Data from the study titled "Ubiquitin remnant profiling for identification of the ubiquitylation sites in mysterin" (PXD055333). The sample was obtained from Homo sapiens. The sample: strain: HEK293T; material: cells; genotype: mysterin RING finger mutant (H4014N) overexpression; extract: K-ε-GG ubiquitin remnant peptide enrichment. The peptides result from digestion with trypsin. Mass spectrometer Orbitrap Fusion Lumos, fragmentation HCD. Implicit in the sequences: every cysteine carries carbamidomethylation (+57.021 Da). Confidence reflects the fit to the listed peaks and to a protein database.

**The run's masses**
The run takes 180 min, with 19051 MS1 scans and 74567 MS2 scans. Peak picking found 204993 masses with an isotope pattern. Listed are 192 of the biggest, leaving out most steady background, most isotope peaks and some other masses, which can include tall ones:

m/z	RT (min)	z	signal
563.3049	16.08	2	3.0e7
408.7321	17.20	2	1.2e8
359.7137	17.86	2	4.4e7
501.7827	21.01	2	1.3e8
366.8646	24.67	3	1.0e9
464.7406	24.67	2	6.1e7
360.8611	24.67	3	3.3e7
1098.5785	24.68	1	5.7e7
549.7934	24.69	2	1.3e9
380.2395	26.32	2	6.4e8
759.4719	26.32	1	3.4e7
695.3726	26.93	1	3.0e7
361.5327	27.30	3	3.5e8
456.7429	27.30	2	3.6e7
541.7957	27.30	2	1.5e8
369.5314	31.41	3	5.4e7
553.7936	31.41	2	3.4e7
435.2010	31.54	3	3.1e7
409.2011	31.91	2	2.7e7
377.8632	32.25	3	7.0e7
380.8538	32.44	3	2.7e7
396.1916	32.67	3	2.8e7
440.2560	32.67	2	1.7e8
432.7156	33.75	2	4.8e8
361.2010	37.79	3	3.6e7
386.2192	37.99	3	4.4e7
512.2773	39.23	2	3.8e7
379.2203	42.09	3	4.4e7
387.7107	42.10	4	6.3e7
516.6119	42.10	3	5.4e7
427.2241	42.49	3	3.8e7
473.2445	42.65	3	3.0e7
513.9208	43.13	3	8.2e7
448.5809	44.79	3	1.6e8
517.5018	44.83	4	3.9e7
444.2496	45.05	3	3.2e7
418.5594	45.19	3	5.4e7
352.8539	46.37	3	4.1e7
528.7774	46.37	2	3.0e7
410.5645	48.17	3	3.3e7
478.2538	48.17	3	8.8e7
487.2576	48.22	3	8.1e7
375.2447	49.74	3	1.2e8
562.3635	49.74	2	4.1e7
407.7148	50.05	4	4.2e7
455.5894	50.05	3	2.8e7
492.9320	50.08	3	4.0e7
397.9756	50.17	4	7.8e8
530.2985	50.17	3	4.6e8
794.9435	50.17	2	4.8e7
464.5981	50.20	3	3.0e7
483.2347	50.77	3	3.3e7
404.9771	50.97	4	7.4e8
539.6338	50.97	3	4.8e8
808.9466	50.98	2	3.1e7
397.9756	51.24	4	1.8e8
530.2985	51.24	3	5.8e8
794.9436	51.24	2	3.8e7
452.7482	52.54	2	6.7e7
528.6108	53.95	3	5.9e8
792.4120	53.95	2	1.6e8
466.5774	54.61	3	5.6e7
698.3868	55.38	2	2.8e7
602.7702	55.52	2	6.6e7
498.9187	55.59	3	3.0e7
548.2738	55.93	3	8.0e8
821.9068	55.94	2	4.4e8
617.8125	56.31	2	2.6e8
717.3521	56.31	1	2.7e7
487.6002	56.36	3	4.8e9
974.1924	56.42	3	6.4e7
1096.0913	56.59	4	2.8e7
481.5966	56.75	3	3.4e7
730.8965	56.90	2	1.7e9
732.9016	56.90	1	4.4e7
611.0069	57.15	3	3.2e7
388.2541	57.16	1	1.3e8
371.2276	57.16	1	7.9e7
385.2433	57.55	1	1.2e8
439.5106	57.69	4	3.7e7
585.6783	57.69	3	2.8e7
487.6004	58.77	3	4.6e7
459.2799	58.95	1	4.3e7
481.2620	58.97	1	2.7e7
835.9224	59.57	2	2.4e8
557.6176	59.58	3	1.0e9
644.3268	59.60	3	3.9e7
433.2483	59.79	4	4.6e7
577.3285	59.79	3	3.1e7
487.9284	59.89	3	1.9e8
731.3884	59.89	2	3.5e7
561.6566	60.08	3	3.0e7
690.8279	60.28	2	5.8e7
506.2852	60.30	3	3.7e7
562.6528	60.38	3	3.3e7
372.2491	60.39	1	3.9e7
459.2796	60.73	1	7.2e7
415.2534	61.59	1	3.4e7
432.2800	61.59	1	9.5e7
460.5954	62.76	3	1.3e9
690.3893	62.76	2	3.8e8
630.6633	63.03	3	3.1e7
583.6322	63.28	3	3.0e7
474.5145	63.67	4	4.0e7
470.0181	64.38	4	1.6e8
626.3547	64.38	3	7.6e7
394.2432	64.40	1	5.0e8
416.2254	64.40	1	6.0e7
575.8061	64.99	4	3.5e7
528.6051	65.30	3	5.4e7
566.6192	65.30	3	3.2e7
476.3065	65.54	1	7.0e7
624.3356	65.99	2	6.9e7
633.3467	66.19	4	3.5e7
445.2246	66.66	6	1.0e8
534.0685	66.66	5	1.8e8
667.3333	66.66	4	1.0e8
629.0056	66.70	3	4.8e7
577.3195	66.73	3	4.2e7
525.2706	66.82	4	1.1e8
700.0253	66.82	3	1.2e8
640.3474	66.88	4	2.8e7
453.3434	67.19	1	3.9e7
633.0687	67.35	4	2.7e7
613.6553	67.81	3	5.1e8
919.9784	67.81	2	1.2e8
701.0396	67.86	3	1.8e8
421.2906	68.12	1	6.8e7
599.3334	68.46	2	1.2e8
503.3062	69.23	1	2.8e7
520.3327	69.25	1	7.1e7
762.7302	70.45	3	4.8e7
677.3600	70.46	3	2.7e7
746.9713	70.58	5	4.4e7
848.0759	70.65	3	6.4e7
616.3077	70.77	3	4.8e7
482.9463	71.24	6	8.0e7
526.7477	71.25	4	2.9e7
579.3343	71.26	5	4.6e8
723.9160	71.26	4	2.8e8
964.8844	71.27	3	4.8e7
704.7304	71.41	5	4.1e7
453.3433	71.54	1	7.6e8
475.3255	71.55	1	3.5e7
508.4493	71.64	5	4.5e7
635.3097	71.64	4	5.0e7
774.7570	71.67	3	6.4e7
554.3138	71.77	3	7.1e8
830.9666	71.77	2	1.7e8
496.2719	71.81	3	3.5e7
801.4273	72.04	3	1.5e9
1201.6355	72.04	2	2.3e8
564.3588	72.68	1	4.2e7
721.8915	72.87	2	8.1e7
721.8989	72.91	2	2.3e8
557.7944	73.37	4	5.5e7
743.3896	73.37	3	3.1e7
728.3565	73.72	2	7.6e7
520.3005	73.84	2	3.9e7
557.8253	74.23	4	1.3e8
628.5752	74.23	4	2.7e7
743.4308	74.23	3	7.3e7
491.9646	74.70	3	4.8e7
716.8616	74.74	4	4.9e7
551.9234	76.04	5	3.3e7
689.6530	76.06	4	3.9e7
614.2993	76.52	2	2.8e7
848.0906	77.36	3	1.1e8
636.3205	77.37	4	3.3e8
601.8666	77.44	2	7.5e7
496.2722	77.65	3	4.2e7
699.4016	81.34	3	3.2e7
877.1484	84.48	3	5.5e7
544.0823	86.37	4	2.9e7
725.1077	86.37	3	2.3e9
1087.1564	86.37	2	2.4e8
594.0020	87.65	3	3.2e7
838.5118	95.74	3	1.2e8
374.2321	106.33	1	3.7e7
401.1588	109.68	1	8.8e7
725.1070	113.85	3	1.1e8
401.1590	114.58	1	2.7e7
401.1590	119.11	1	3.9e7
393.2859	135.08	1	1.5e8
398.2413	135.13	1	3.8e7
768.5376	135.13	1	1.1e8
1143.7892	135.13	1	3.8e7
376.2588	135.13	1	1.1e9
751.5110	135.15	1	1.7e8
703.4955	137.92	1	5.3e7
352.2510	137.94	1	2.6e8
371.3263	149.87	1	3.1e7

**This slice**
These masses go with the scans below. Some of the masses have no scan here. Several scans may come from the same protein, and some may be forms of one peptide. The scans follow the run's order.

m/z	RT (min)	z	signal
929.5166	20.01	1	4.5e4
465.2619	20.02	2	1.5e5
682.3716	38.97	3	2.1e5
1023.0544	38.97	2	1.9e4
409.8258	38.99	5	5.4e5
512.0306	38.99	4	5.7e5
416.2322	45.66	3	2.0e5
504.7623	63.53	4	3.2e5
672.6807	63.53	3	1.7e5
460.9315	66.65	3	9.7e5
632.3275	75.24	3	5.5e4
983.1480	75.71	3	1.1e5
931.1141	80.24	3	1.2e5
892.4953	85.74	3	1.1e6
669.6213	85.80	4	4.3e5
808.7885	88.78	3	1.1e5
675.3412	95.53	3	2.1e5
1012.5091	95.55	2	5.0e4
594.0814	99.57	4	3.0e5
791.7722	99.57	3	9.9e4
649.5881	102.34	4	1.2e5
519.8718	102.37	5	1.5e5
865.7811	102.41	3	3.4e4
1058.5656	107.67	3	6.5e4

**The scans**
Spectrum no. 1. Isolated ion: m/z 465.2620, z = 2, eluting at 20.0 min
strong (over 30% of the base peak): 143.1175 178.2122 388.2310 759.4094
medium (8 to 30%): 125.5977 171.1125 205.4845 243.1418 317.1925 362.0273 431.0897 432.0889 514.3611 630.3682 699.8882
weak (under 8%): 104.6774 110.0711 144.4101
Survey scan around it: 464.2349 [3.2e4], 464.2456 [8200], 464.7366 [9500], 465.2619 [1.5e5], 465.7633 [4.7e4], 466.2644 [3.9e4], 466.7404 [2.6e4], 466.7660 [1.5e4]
Peptide call: AVEK(gg)AAAR
How sure: high
Competing matches: nothing close
From: Death domain-associated protein 6 (DAXX, Q9UER7)
Ion assignments: 317.1925 is y3 | 388.2310 is y4 | 630.3682 is y5 | 759.4094 is y6 | 171.1125 is b2 | 143.1175 is a2

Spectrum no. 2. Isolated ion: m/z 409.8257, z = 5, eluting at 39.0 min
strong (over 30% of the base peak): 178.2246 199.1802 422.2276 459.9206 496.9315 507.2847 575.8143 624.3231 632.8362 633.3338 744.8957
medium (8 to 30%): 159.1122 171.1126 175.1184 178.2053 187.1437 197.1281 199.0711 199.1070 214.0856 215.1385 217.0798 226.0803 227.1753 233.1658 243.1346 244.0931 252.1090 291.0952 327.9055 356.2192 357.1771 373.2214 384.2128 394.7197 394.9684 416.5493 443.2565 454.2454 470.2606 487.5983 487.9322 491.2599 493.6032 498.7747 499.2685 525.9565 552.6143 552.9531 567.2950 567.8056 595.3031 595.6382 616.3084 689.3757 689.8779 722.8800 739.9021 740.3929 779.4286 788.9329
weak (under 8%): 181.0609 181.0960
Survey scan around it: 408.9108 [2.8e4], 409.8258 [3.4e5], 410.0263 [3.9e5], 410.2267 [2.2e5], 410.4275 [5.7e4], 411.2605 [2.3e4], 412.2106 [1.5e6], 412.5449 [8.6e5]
Peptide call: LLENPTINHQK(gg)NRPTR
How sure: high
Competing matches: nothing close
From: Condensin complex subunit 1 (NCAPD2, Q15021)
Ion assignments: 175.1184 is y1 | 373.2214 is y3 | 443.2565 is y6(2+) | 507.2847 is y7(2+) | 575.8143 is y8(2+) | 384.2128 is y8(3+) | 632.8362 is y9(2+) | 422.2276 is y9(3+) | 689.3757 is y10(2+) | 459.9206 is y10(3+) | 739.9021 is y11(2+) | 493.6032 is y11(3+) | 525.9565 is y12(3+) | 227.1753 is b2 | 356.2192 is b3 | 470.2606 is b4 | 498.7747 is y7-NH3(2+) | 567.2950 is y8-NH3(2+) | 779.4286 is y12-H2O(2+) | 199.1802 is a2 | 171.1126 is internal PT-CO | 181.0960 is internal PT-H2O | 187.1437 is internal TI-CO | 197.1281 is internal TI-H2O | 199.1070 is internal PT | 215.1385 is internal TI | 243.1346 is internal LE | 244.0931 is internal EN | 252.1090 is internal NH | 357.1771 is internal LEN | 633.3338 is y9(2+)+i | 689.8779 is y10(2+)+i

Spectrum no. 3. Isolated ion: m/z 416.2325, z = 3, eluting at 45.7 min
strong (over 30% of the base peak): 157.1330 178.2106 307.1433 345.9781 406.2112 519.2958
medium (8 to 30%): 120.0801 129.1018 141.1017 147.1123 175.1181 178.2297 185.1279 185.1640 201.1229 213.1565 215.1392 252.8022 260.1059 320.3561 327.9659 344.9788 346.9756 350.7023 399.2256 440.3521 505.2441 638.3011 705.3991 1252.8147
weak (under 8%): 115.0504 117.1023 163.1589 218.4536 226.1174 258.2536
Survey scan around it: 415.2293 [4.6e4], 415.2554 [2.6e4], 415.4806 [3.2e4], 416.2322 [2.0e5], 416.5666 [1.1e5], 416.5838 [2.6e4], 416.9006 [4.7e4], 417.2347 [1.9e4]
Peptide call: LADK(gg)SVLVCK
How sure: high
Competing matches: nothing close
From: Condensin complex subunit 1 (NCAPD2, Q15021)
Ion assignments: 147.1123 is y1 | 307.1433 is y2 | 406.2112 is y3 | 519.2958 is y4 | 705.3991 is y6 | 185.1279 is b2 | 129.1018 is y1-H2O | 157.1330 is a2 | 260.1059 is internal VC

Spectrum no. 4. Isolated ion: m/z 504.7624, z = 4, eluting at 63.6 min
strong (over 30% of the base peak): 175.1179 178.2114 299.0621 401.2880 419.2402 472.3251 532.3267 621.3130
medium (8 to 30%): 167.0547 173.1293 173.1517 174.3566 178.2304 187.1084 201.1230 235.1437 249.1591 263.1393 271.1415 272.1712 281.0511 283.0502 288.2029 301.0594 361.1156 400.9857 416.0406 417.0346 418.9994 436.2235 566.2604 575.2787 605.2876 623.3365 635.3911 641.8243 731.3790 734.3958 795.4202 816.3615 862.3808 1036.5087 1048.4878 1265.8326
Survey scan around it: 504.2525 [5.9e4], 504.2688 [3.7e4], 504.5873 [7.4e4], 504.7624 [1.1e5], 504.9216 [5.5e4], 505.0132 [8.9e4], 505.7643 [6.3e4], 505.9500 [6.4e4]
Peptide call: NAHLNALK(gg)MNCYALIR
How sure: high
Competing matches: nothing close
From: Condensin complex subunit 1 (NCAPD2, Q15021)
Ion assignments: 175.1179 is y1 | 288.2029 is y2 | 401.2880 is y3 | 472.3251 is y4 | 635.3911 is y5 | 795.4202 is y6 | 641.8243 is y9(2+) | 621.3130 is b6 | 734.3958 is b7

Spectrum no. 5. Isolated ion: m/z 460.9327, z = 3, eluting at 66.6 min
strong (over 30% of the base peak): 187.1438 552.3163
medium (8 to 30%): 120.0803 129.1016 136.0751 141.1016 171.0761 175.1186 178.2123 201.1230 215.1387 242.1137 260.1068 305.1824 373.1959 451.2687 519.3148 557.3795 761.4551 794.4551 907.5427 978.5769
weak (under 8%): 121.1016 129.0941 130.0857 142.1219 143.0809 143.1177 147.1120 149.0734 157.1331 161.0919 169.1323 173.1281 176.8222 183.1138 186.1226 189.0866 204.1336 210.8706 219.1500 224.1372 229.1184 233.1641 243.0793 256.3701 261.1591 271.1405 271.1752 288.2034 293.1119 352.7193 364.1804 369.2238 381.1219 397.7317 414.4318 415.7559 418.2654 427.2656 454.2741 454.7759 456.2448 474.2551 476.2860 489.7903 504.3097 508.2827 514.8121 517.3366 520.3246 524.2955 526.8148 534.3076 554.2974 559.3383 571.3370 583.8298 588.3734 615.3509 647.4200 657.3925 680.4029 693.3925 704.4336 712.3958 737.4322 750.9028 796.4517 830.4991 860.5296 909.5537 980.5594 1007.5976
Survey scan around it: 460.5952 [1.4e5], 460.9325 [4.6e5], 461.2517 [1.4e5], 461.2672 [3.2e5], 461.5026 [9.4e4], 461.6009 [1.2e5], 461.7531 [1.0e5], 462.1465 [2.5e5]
Peptide call: TITSALK(gg)TYLR
How sure: high
Competing matches: nothing close
From: Rho GTPase-activating protein 26 (ARHGAP26, Q9UNA1)
Ion assignments: 175.1186 is y1 | 288.2034 is y2 | 451.2687 is y3 | 552.3163 is y4 | 794.4551 is y5 | 397.7317 is y5(2+) | 907.5427 is y6 | 454.2741 is y6(2+) | 978.5769 is y7 | 489.7903 is y7(2+) | 583.8298 is y9(2+) | 215.1387 is b2 | 474.2551 is b5 | 271.1752 is y2-NH3 | 534.3076 is y4-H2O | 524.2955 is y8-H2O(2+) | 456.2448 is b5-H2O | 187.1438 is a2 | 161.0919 is internal TS-CO | 171.0761 is internal TS-H2O | 189.0866 is internal TS | 427.2656 is internal ALK(gg) | 136.0751 is immonium Y

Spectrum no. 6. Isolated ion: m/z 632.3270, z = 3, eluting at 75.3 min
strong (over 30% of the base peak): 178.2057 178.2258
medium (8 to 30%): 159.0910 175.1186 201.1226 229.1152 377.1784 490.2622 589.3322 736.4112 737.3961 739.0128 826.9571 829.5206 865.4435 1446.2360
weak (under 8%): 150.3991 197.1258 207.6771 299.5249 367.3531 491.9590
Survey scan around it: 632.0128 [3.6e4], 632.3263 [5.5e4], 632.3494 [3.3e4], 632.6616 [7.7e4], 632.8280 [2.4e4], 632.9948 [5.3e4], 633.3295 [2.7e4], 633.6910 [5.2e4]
Peptide call: EVVQNFAK(gg)EFVISDR
How sure: high
Competing matches: nothing close
From: Coactosin-like protein (COTL1, Q14019)
Ion assignments: 175.1186 is y1 | 377.1784 is y3 | 490.2622 is y4 | 589.3322 is y5 | 865.4435 is y7 | 229.1152 is b2 | 201.1226 is a2

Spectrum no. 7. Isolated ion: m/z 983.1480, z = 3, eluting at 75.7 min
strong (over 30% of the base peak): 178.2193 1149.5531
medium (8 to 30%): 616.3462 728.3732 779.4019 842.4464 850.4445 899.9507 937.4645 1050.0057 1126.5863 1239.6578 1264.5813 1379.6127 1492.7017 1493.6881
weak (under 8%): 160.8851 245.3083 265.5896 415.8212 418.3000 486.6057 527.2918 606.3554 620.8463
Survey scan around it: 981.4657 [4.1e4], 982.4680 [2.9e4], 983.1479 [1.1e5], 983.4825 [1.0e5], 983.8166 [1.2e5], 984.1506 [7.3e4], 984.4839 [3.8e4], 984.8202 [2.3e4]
Peptide call: RLQEK(gg)ELDLSELDDPDSAYLQEAR
How sure: fairly high
Competing matches: nothing close
From: Death domain-associated protein 6 (DAXX, Q9UER7)
Ion assignments: 616.3462 is y5 | 779.4019 is y6 | 850.4445 is y7 | 937.4645 is y8 | 1149.5531 is y10 | 1264.5813 is y11 | 1379.6127 is y12 | 1492.7017 is y13 | 527.2918 is b4 | 1126.5863 is b8 | 1239.6578 is b9 | 728.3732 is b11(2+) | 842.4464 is b13(2+) | 899.9507 is b14(2+)

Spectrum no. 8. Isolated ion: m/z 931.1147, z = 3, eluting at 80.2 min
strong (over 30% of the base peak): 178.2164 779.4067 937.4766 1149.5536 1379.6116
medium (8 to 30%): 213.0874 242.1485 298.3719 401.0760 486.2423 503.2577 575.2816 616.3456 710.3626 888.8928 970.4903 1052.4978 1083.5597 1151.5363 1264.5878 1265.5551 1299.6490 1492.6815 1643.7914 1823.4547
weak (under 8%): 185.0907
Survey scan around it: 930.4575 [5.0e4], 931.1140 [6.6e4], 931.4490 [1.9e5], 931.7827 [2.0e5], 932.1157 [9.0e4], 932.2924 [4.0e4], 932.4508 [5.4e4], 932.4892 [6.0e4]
Compared with scan 7, the neutral mass is about 156.10 Da lighter. Shared peaks include that scan's y5, y6, y8, y10, y11, y12 and y13. Shifted by that mass: that scan's b8 to 970.4903 (b7 here), b9 to 1083.5597 (b8 here).
Peptide call: LQEK(gg)ELDLSELDDPDSAYLQEAR
How sure: high
Competing matches: nothing close
From: Death domain-associated protein 6 (DAXX, Q9UER7)
Ion assignments: 503.2577 is y4 | 616.3456 is y5 | 779.4067 is y6 | 937.4766 is y8 | 1052.4978 is y9 | 1149.5536 is y10 | 575.2816 is y10(2+) | 1264.5878 is y11 | 1379.6116 is y12 | 1492.6815 is y13 | 242.1485 is b2 | 970.4903 is b7 | 1083.5597 is b8 | 1299.6490 is b10 | 185.0907 is internal DP-CO | 213.0874 is internal DP

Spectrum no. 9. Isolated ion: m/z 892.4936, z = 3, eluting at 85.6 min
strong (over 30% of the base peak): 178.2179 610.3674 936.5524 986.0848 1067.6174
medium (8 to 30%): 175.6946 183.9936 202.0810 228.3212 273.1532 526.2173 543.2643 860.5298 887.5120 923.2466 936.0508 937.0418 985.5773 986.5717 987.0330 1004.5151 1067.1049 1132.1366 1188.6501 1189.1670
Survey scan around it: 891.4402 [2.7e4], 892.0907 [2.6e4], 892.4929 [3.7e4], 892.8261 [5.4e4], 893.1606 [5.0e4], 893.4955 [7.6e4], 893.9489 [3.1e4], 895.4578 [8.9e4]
Peptide call: SGGVNQYVVQEVLSIK(gg)HLPPQLR
How sure: low
Competing matches: nothing close
From: Condensin complex subunit 1 (NCAPD2, Q15021), if the peptide is right
Ion assignments: 610.3674 is y5 | 936.0508 is y15(2+) | 985.5773 is y16(2+) | 1067.1049 is y17(2+) | 202.0810 is b3 | 526.2173 is b6-NH3 | 936.5524 is y15(2+)+i | 986.0848 is y16(2+)+i

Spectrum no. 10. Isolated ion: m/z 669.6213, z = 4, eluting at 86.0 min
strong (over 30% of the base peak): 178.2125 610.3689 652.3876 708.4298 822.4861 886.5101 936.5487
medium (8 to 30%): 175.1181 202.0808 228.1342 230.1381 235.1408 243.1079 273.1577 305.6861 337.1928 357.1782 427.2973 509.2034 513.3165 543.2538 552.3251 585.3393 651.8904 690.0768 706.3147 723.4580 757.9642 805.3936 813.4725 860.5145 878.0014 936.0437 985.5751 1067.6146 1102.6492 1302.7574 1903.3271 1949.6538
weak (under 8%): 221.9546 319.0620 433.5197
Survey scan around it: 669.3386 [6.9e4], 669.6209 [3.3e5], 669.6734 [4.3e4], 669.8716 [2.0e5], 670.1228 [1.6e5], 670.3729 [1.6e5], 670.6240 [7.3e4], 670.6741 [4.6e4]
Peptide call: SGGVNQYVVQEVLSIK(gg)HLPPQLR
How sure: high
Competing matches: nothing close
From: Condensin complex subunit 1 (NCAPD2, Q15021)
Ion assignments: 175.1181 is y1 | 513.3165 is y4 | 610.3689 is y5 | 305.6861 is y5(2+) | 723.4580 is y6 | 860.5145 is y7 | 1102.6492 is y8 | 1302.7574 is y10 | 651.8904 is y10(2+) | 708.4298 is y11(2+) | 757.9642 is y12(2+) | 822.4861 is y13(2+) | 886.5101 is y14(2+) | 936.0437 is y15(2+) | 985.5751 is y16(2+) | 202.0808 is b3 | 543.2538 is b6 | 706.3147 is b7 | 805.3936 is b8 | 813.4725 is y13-H2O(2+) | 878.0014 is y14-NH3(2+) | 228.1342 is internal VQ | 243.1079 is internal NQ | 357.1782 is internal VQE | 652.3876 is y10(2+)+i | 936.5487 is y15(2+)+i

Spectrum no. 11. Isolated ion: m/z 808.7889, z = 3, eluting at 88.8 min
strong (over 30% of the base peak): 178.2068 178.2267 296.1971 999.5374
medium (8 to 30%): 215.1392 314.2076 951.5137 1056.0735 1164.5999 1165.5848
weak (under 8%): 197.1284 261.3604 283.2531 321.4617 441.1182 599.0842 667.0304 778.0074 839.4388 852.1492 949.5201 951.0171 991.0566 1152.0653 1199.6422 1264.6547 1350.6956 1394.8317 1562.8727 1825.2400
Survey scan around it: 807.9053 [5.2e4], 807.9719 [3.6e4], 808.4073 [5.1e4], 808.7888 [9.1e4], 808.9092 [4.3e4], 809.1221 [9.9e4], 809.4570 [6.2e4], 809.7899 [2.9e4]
Peptide call: LTVLPPELGNLDLTGQKQVFK(gg)
How sure: low
Competing matches: LTVLPPELGNLDLTGQK(gg)QVFK - very low
From: Ras suppressor protein 1 (RSU1, Q15404), if the peptide is right
Ion assignments (first sequence): 951.0171 is y16(2+) | 999.5374 is y17(2+) | 1056.0735 is y18(2+) | 215.1392 is b2 | 314.2076 is b3 | 197.1284 is b2-H2O | 296.1971 is b3-H2O | 951.5137 is y16(2+)+i

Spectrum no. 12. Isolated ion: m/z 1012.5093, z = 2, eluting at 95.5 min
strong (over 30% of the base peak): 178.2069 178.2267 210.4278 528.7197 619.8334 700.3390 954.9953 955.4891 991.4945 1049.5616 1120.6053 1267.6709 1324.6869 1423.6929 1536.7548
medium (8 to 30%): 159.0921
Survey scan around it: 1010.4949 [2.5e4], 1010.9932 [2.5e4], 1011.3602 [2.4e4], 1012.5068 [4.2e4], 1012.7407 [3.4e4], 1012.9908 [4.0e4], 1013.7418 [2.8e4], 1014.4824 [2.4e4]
Peptide call: DPSGTK(gg)GFAAFLTELAER
How sure: fairly high
Competing matches: nothing close
From: Condensin complex subunit 1 (NCAPD2, Q15021)
Ion assignments: 1049.5616 is y9 | 1120.6053 is y10 | 1267.6709 is y11 | 1324.6869 is y12 | 954.9953 is y17(2+) | 700.3390 is b6 | 1536.7548 is b14 | 955.4891 is y17(2+)+i

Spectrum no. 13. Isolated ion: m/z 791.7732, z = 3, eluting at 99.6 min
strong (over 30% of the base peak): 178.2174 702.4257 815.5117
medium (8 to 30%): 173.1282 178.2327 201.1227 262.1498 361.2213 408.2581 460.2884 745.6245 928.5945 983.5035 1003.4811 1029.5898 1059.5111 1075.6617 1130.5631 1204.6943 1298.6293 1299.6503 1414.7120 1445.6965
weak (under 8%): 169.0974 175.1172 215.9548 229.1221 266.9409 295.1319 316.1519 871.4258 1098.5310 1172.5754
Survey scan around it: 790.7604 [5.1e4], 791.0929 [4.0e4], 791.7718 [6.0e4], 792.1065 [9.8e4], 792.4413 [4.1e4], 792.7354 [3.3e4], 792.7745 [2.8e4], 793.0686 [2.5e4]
Peptide call: SIDPGLKEDTLQ(deam)FLIK(gg)VVSR
How sure: fairly high
Competing matches: nothing close
From: Condensin complex subunit 1 (NCAPD2, Q15021)
Ion assignments: 175.1172 is y1 | 262.1498 is y2 | 361.2213 is y3 | 460.2884 is y4 | 702.4257 is y5 | 815.5117 is y6 | 408.2581 is y6(2+) | 928.5945 is y7 | 1075.6617 is y8 | 1204.6943 is y9 | 1029.5898 is y17(2+) | 201.1227 is b2 | 316.1519 is b3 | 1298.6293 is b12 | 1445.6965 is b13 | 173.1282 is a2

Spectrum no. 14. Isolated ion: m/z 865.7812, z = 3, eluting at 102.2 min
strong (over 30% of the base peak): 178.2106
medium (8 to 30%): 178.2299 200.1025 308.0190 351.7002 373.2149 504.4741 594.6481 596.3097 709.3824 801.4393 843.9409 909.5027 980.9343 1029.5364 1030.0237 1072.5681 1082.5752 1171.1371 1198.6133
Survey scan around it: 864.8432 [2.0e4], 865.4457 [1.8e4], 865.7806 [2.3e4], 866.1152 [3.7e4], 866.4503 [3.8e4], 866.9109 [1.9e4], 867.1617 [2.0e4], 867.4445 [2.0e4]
Peptide call: AQGPLAMLQHFDTIYSILHHFR
How sure: fairly high
Competing matches: nothing close
From: Condensin complex subunit 1 (NCAPD2, Q15021)
Ion assignments: 596.3097 is y4 | 709.3824 is y5 | 909.5027 is y7 | 1072.5681 is y8 | 1029.5364 is y16(2+) | 1198.6133 is y20(2+) | 200.1025 is b2

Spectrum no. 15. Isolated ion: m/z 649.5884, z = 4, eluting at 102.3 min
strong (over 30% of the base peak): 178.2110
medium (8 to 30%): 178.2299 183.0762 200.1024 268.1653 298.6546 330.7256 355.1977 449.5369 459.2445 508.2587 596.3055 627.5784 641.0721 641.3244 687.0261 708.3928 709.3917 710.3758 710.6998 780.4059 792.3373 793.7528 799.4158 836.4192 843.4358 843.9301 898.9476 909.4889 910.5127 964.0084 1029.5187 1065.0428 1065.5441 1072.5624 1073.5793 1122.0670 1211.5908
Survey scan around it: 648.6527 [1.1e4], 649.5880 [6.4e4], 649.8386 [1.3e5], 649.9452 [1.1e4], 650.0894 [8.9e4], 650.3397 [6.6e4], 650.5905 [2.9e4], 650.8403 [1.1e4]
The same neutral mass as scan 14, in a different charge state and at about the same time. The peaks in common include scan 14's b2, y4, y5, y7, y8 and y16(2+).
Peptide call: AQGPLAMLQHFDTIYSILHHFR
How sure: high
Competing matches: nothing close
From: Condensin complex subunit 1 (NCAPD2, Q15021)
Ion assignments: 459.2445 is y3 | 596.3055 is y4 | 298.6546 is y4(2+) | 709.3917 is y5 | 355.1977 is y5(2+) | 909.4889 is y7 | 1072.5624 is y8 | 843.4358 is y13(2+) | 964.0084 is y15(2+) | 1029.5187 is y16(2+) | 1065.0428 is y17(2+) | 710.3758 is y17(3+) | 780.4059 is y19(3+) | 799.4158 is y20(3+) | 200.1024 is b2 | 843.9301 is b15(2+) | 898.9476 is y14-NH3(2+) | 183.0762 is b2-NH3 | 268.1653 is internal GPL | 1065.5441 is y17(2+)+i

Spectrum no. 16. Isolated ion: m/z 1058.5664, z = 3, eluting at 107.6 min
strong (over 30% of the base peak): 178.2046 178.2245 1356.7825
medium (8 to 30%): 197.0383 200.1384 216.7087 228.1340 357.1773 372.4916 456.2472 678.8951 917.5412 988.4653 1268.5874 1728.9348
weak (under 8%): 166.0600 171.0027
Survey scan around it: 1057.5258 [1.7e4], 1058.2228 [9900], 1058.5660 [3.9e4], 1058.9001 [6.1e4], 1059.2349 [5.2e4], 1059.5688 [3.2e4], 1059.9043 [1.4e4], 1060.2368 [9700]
Peptide call: NLEVLNFFNNQIEELPTQISSLQK(gg)LK
How sure: low
Competing matches: nothing close
From: Ras suppressor protein 1 (RSU1, Q15404), if the peptide is right
Ion assignments: 917.5412 is y7 | 1356.7825 is y11 | 678.8951 is y11(2+) | 228.1340 is b2 | 357.1773 is b3 | 456.2472 is b4 | 200.1384 is a2

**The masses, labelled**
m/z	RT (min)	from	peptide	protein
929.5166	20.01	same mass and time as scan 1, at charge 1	AVEK(gg)AAAR	DAXX
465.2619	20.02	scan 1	AVEK(gg)AAAR	DAXX
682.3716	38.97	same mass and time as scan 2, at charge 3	LLENPTINHQK(gg)NRPTR	NCAPD2
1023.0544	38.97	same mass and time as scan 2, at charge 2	LLENPTINHQK(gg)NRPTR	NCAPD2
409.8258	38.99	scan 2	LLENPTINHQK(gg)NRPTR	NCAPD2
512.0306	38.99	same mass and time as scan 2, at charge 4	LLENPTINHQK(gg)NRPTR	NCAPD2
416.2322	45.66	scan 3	LADK(gg)SVLVCK	NCAPD2
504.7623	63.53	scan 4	NAHLNALK(gg)MNCYALIR	NCAPD2
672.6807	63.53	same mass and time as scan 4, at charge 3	NAHLNALK(gg)MNCYALIR	NCAPD2
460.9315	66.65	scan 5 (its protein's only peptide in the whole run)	TITSALK(gg)TYLR	ARHGAP26 (rests on one peptide)
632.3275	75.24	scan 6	EVVQNFAK(gg)EFVISDR	COTL1
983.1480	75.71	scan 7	RLQEK(gg)ELDLSELDDPDSAYLQEAR	DAXX
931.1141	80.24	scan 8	LQEK(gg)ELDLSELDDPDSAYLQEAR	DAXX
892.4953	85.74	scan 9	SGGVNQYVVQEVLSIK(gg)HLPPQLR (uncertain)	NCAPD2, if the peptide is right
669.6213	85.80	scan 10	SGGVNQYVVQEVLSIK(gg)HLPPQLR	NCAPD2
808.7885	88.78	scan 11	LTVLPPELGNLDLTGQKQVFK(gg) (only a guess)	RSU1, if the peptide is right
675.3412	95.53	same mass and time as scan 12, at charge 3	DPSGTK(gg)GFAAFLTELAER	NCAPD2
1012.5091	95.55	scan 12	DPSGTK(gg)GFAAFLTELAER	NCAPD2
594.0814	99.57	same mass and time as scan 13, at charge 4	SIDPGLKEDTLQ(deam)FLIK(gg)VVSR	NCAPD2
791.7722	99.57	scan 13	SIDPGLKEDTLQ(deam)FLIK(gg)VVSR	NCAPD2
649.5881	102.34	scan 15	AQGPLAMLQHFDTIYSILHHFR	NCAPD2
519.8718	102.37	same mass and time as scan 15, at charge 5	AQGPLAMLQHFDTIYSILHHFR	NCAPD2
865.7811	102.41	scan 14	AQGPLAMLQHFDTIYSILHHFR	NCAPD2
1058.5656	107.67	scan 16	NLEVLNFFNNQIEELPTQISSLQK(gg)LK (uncertain)	RSU1, if the peptide is right

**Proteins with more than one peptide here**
- Scans 1, 7 and 8: 3 peptides of Death domain-associated protein 6 (DAXX, Q9UER7). These scans cover residues 204-227 and 292-299 of its 740 residues.
- Scans 2, 3, 4, 10, 12, 13, 14 and 15: 7 peptides of Condensin complex subunit 1 (NCAPD2, Q15021). These scans cover residues 20-42, 50-91, 111-126, 205-220, 293-310 and 413-422 of its 1401 residues. Scan 9 may belong here too.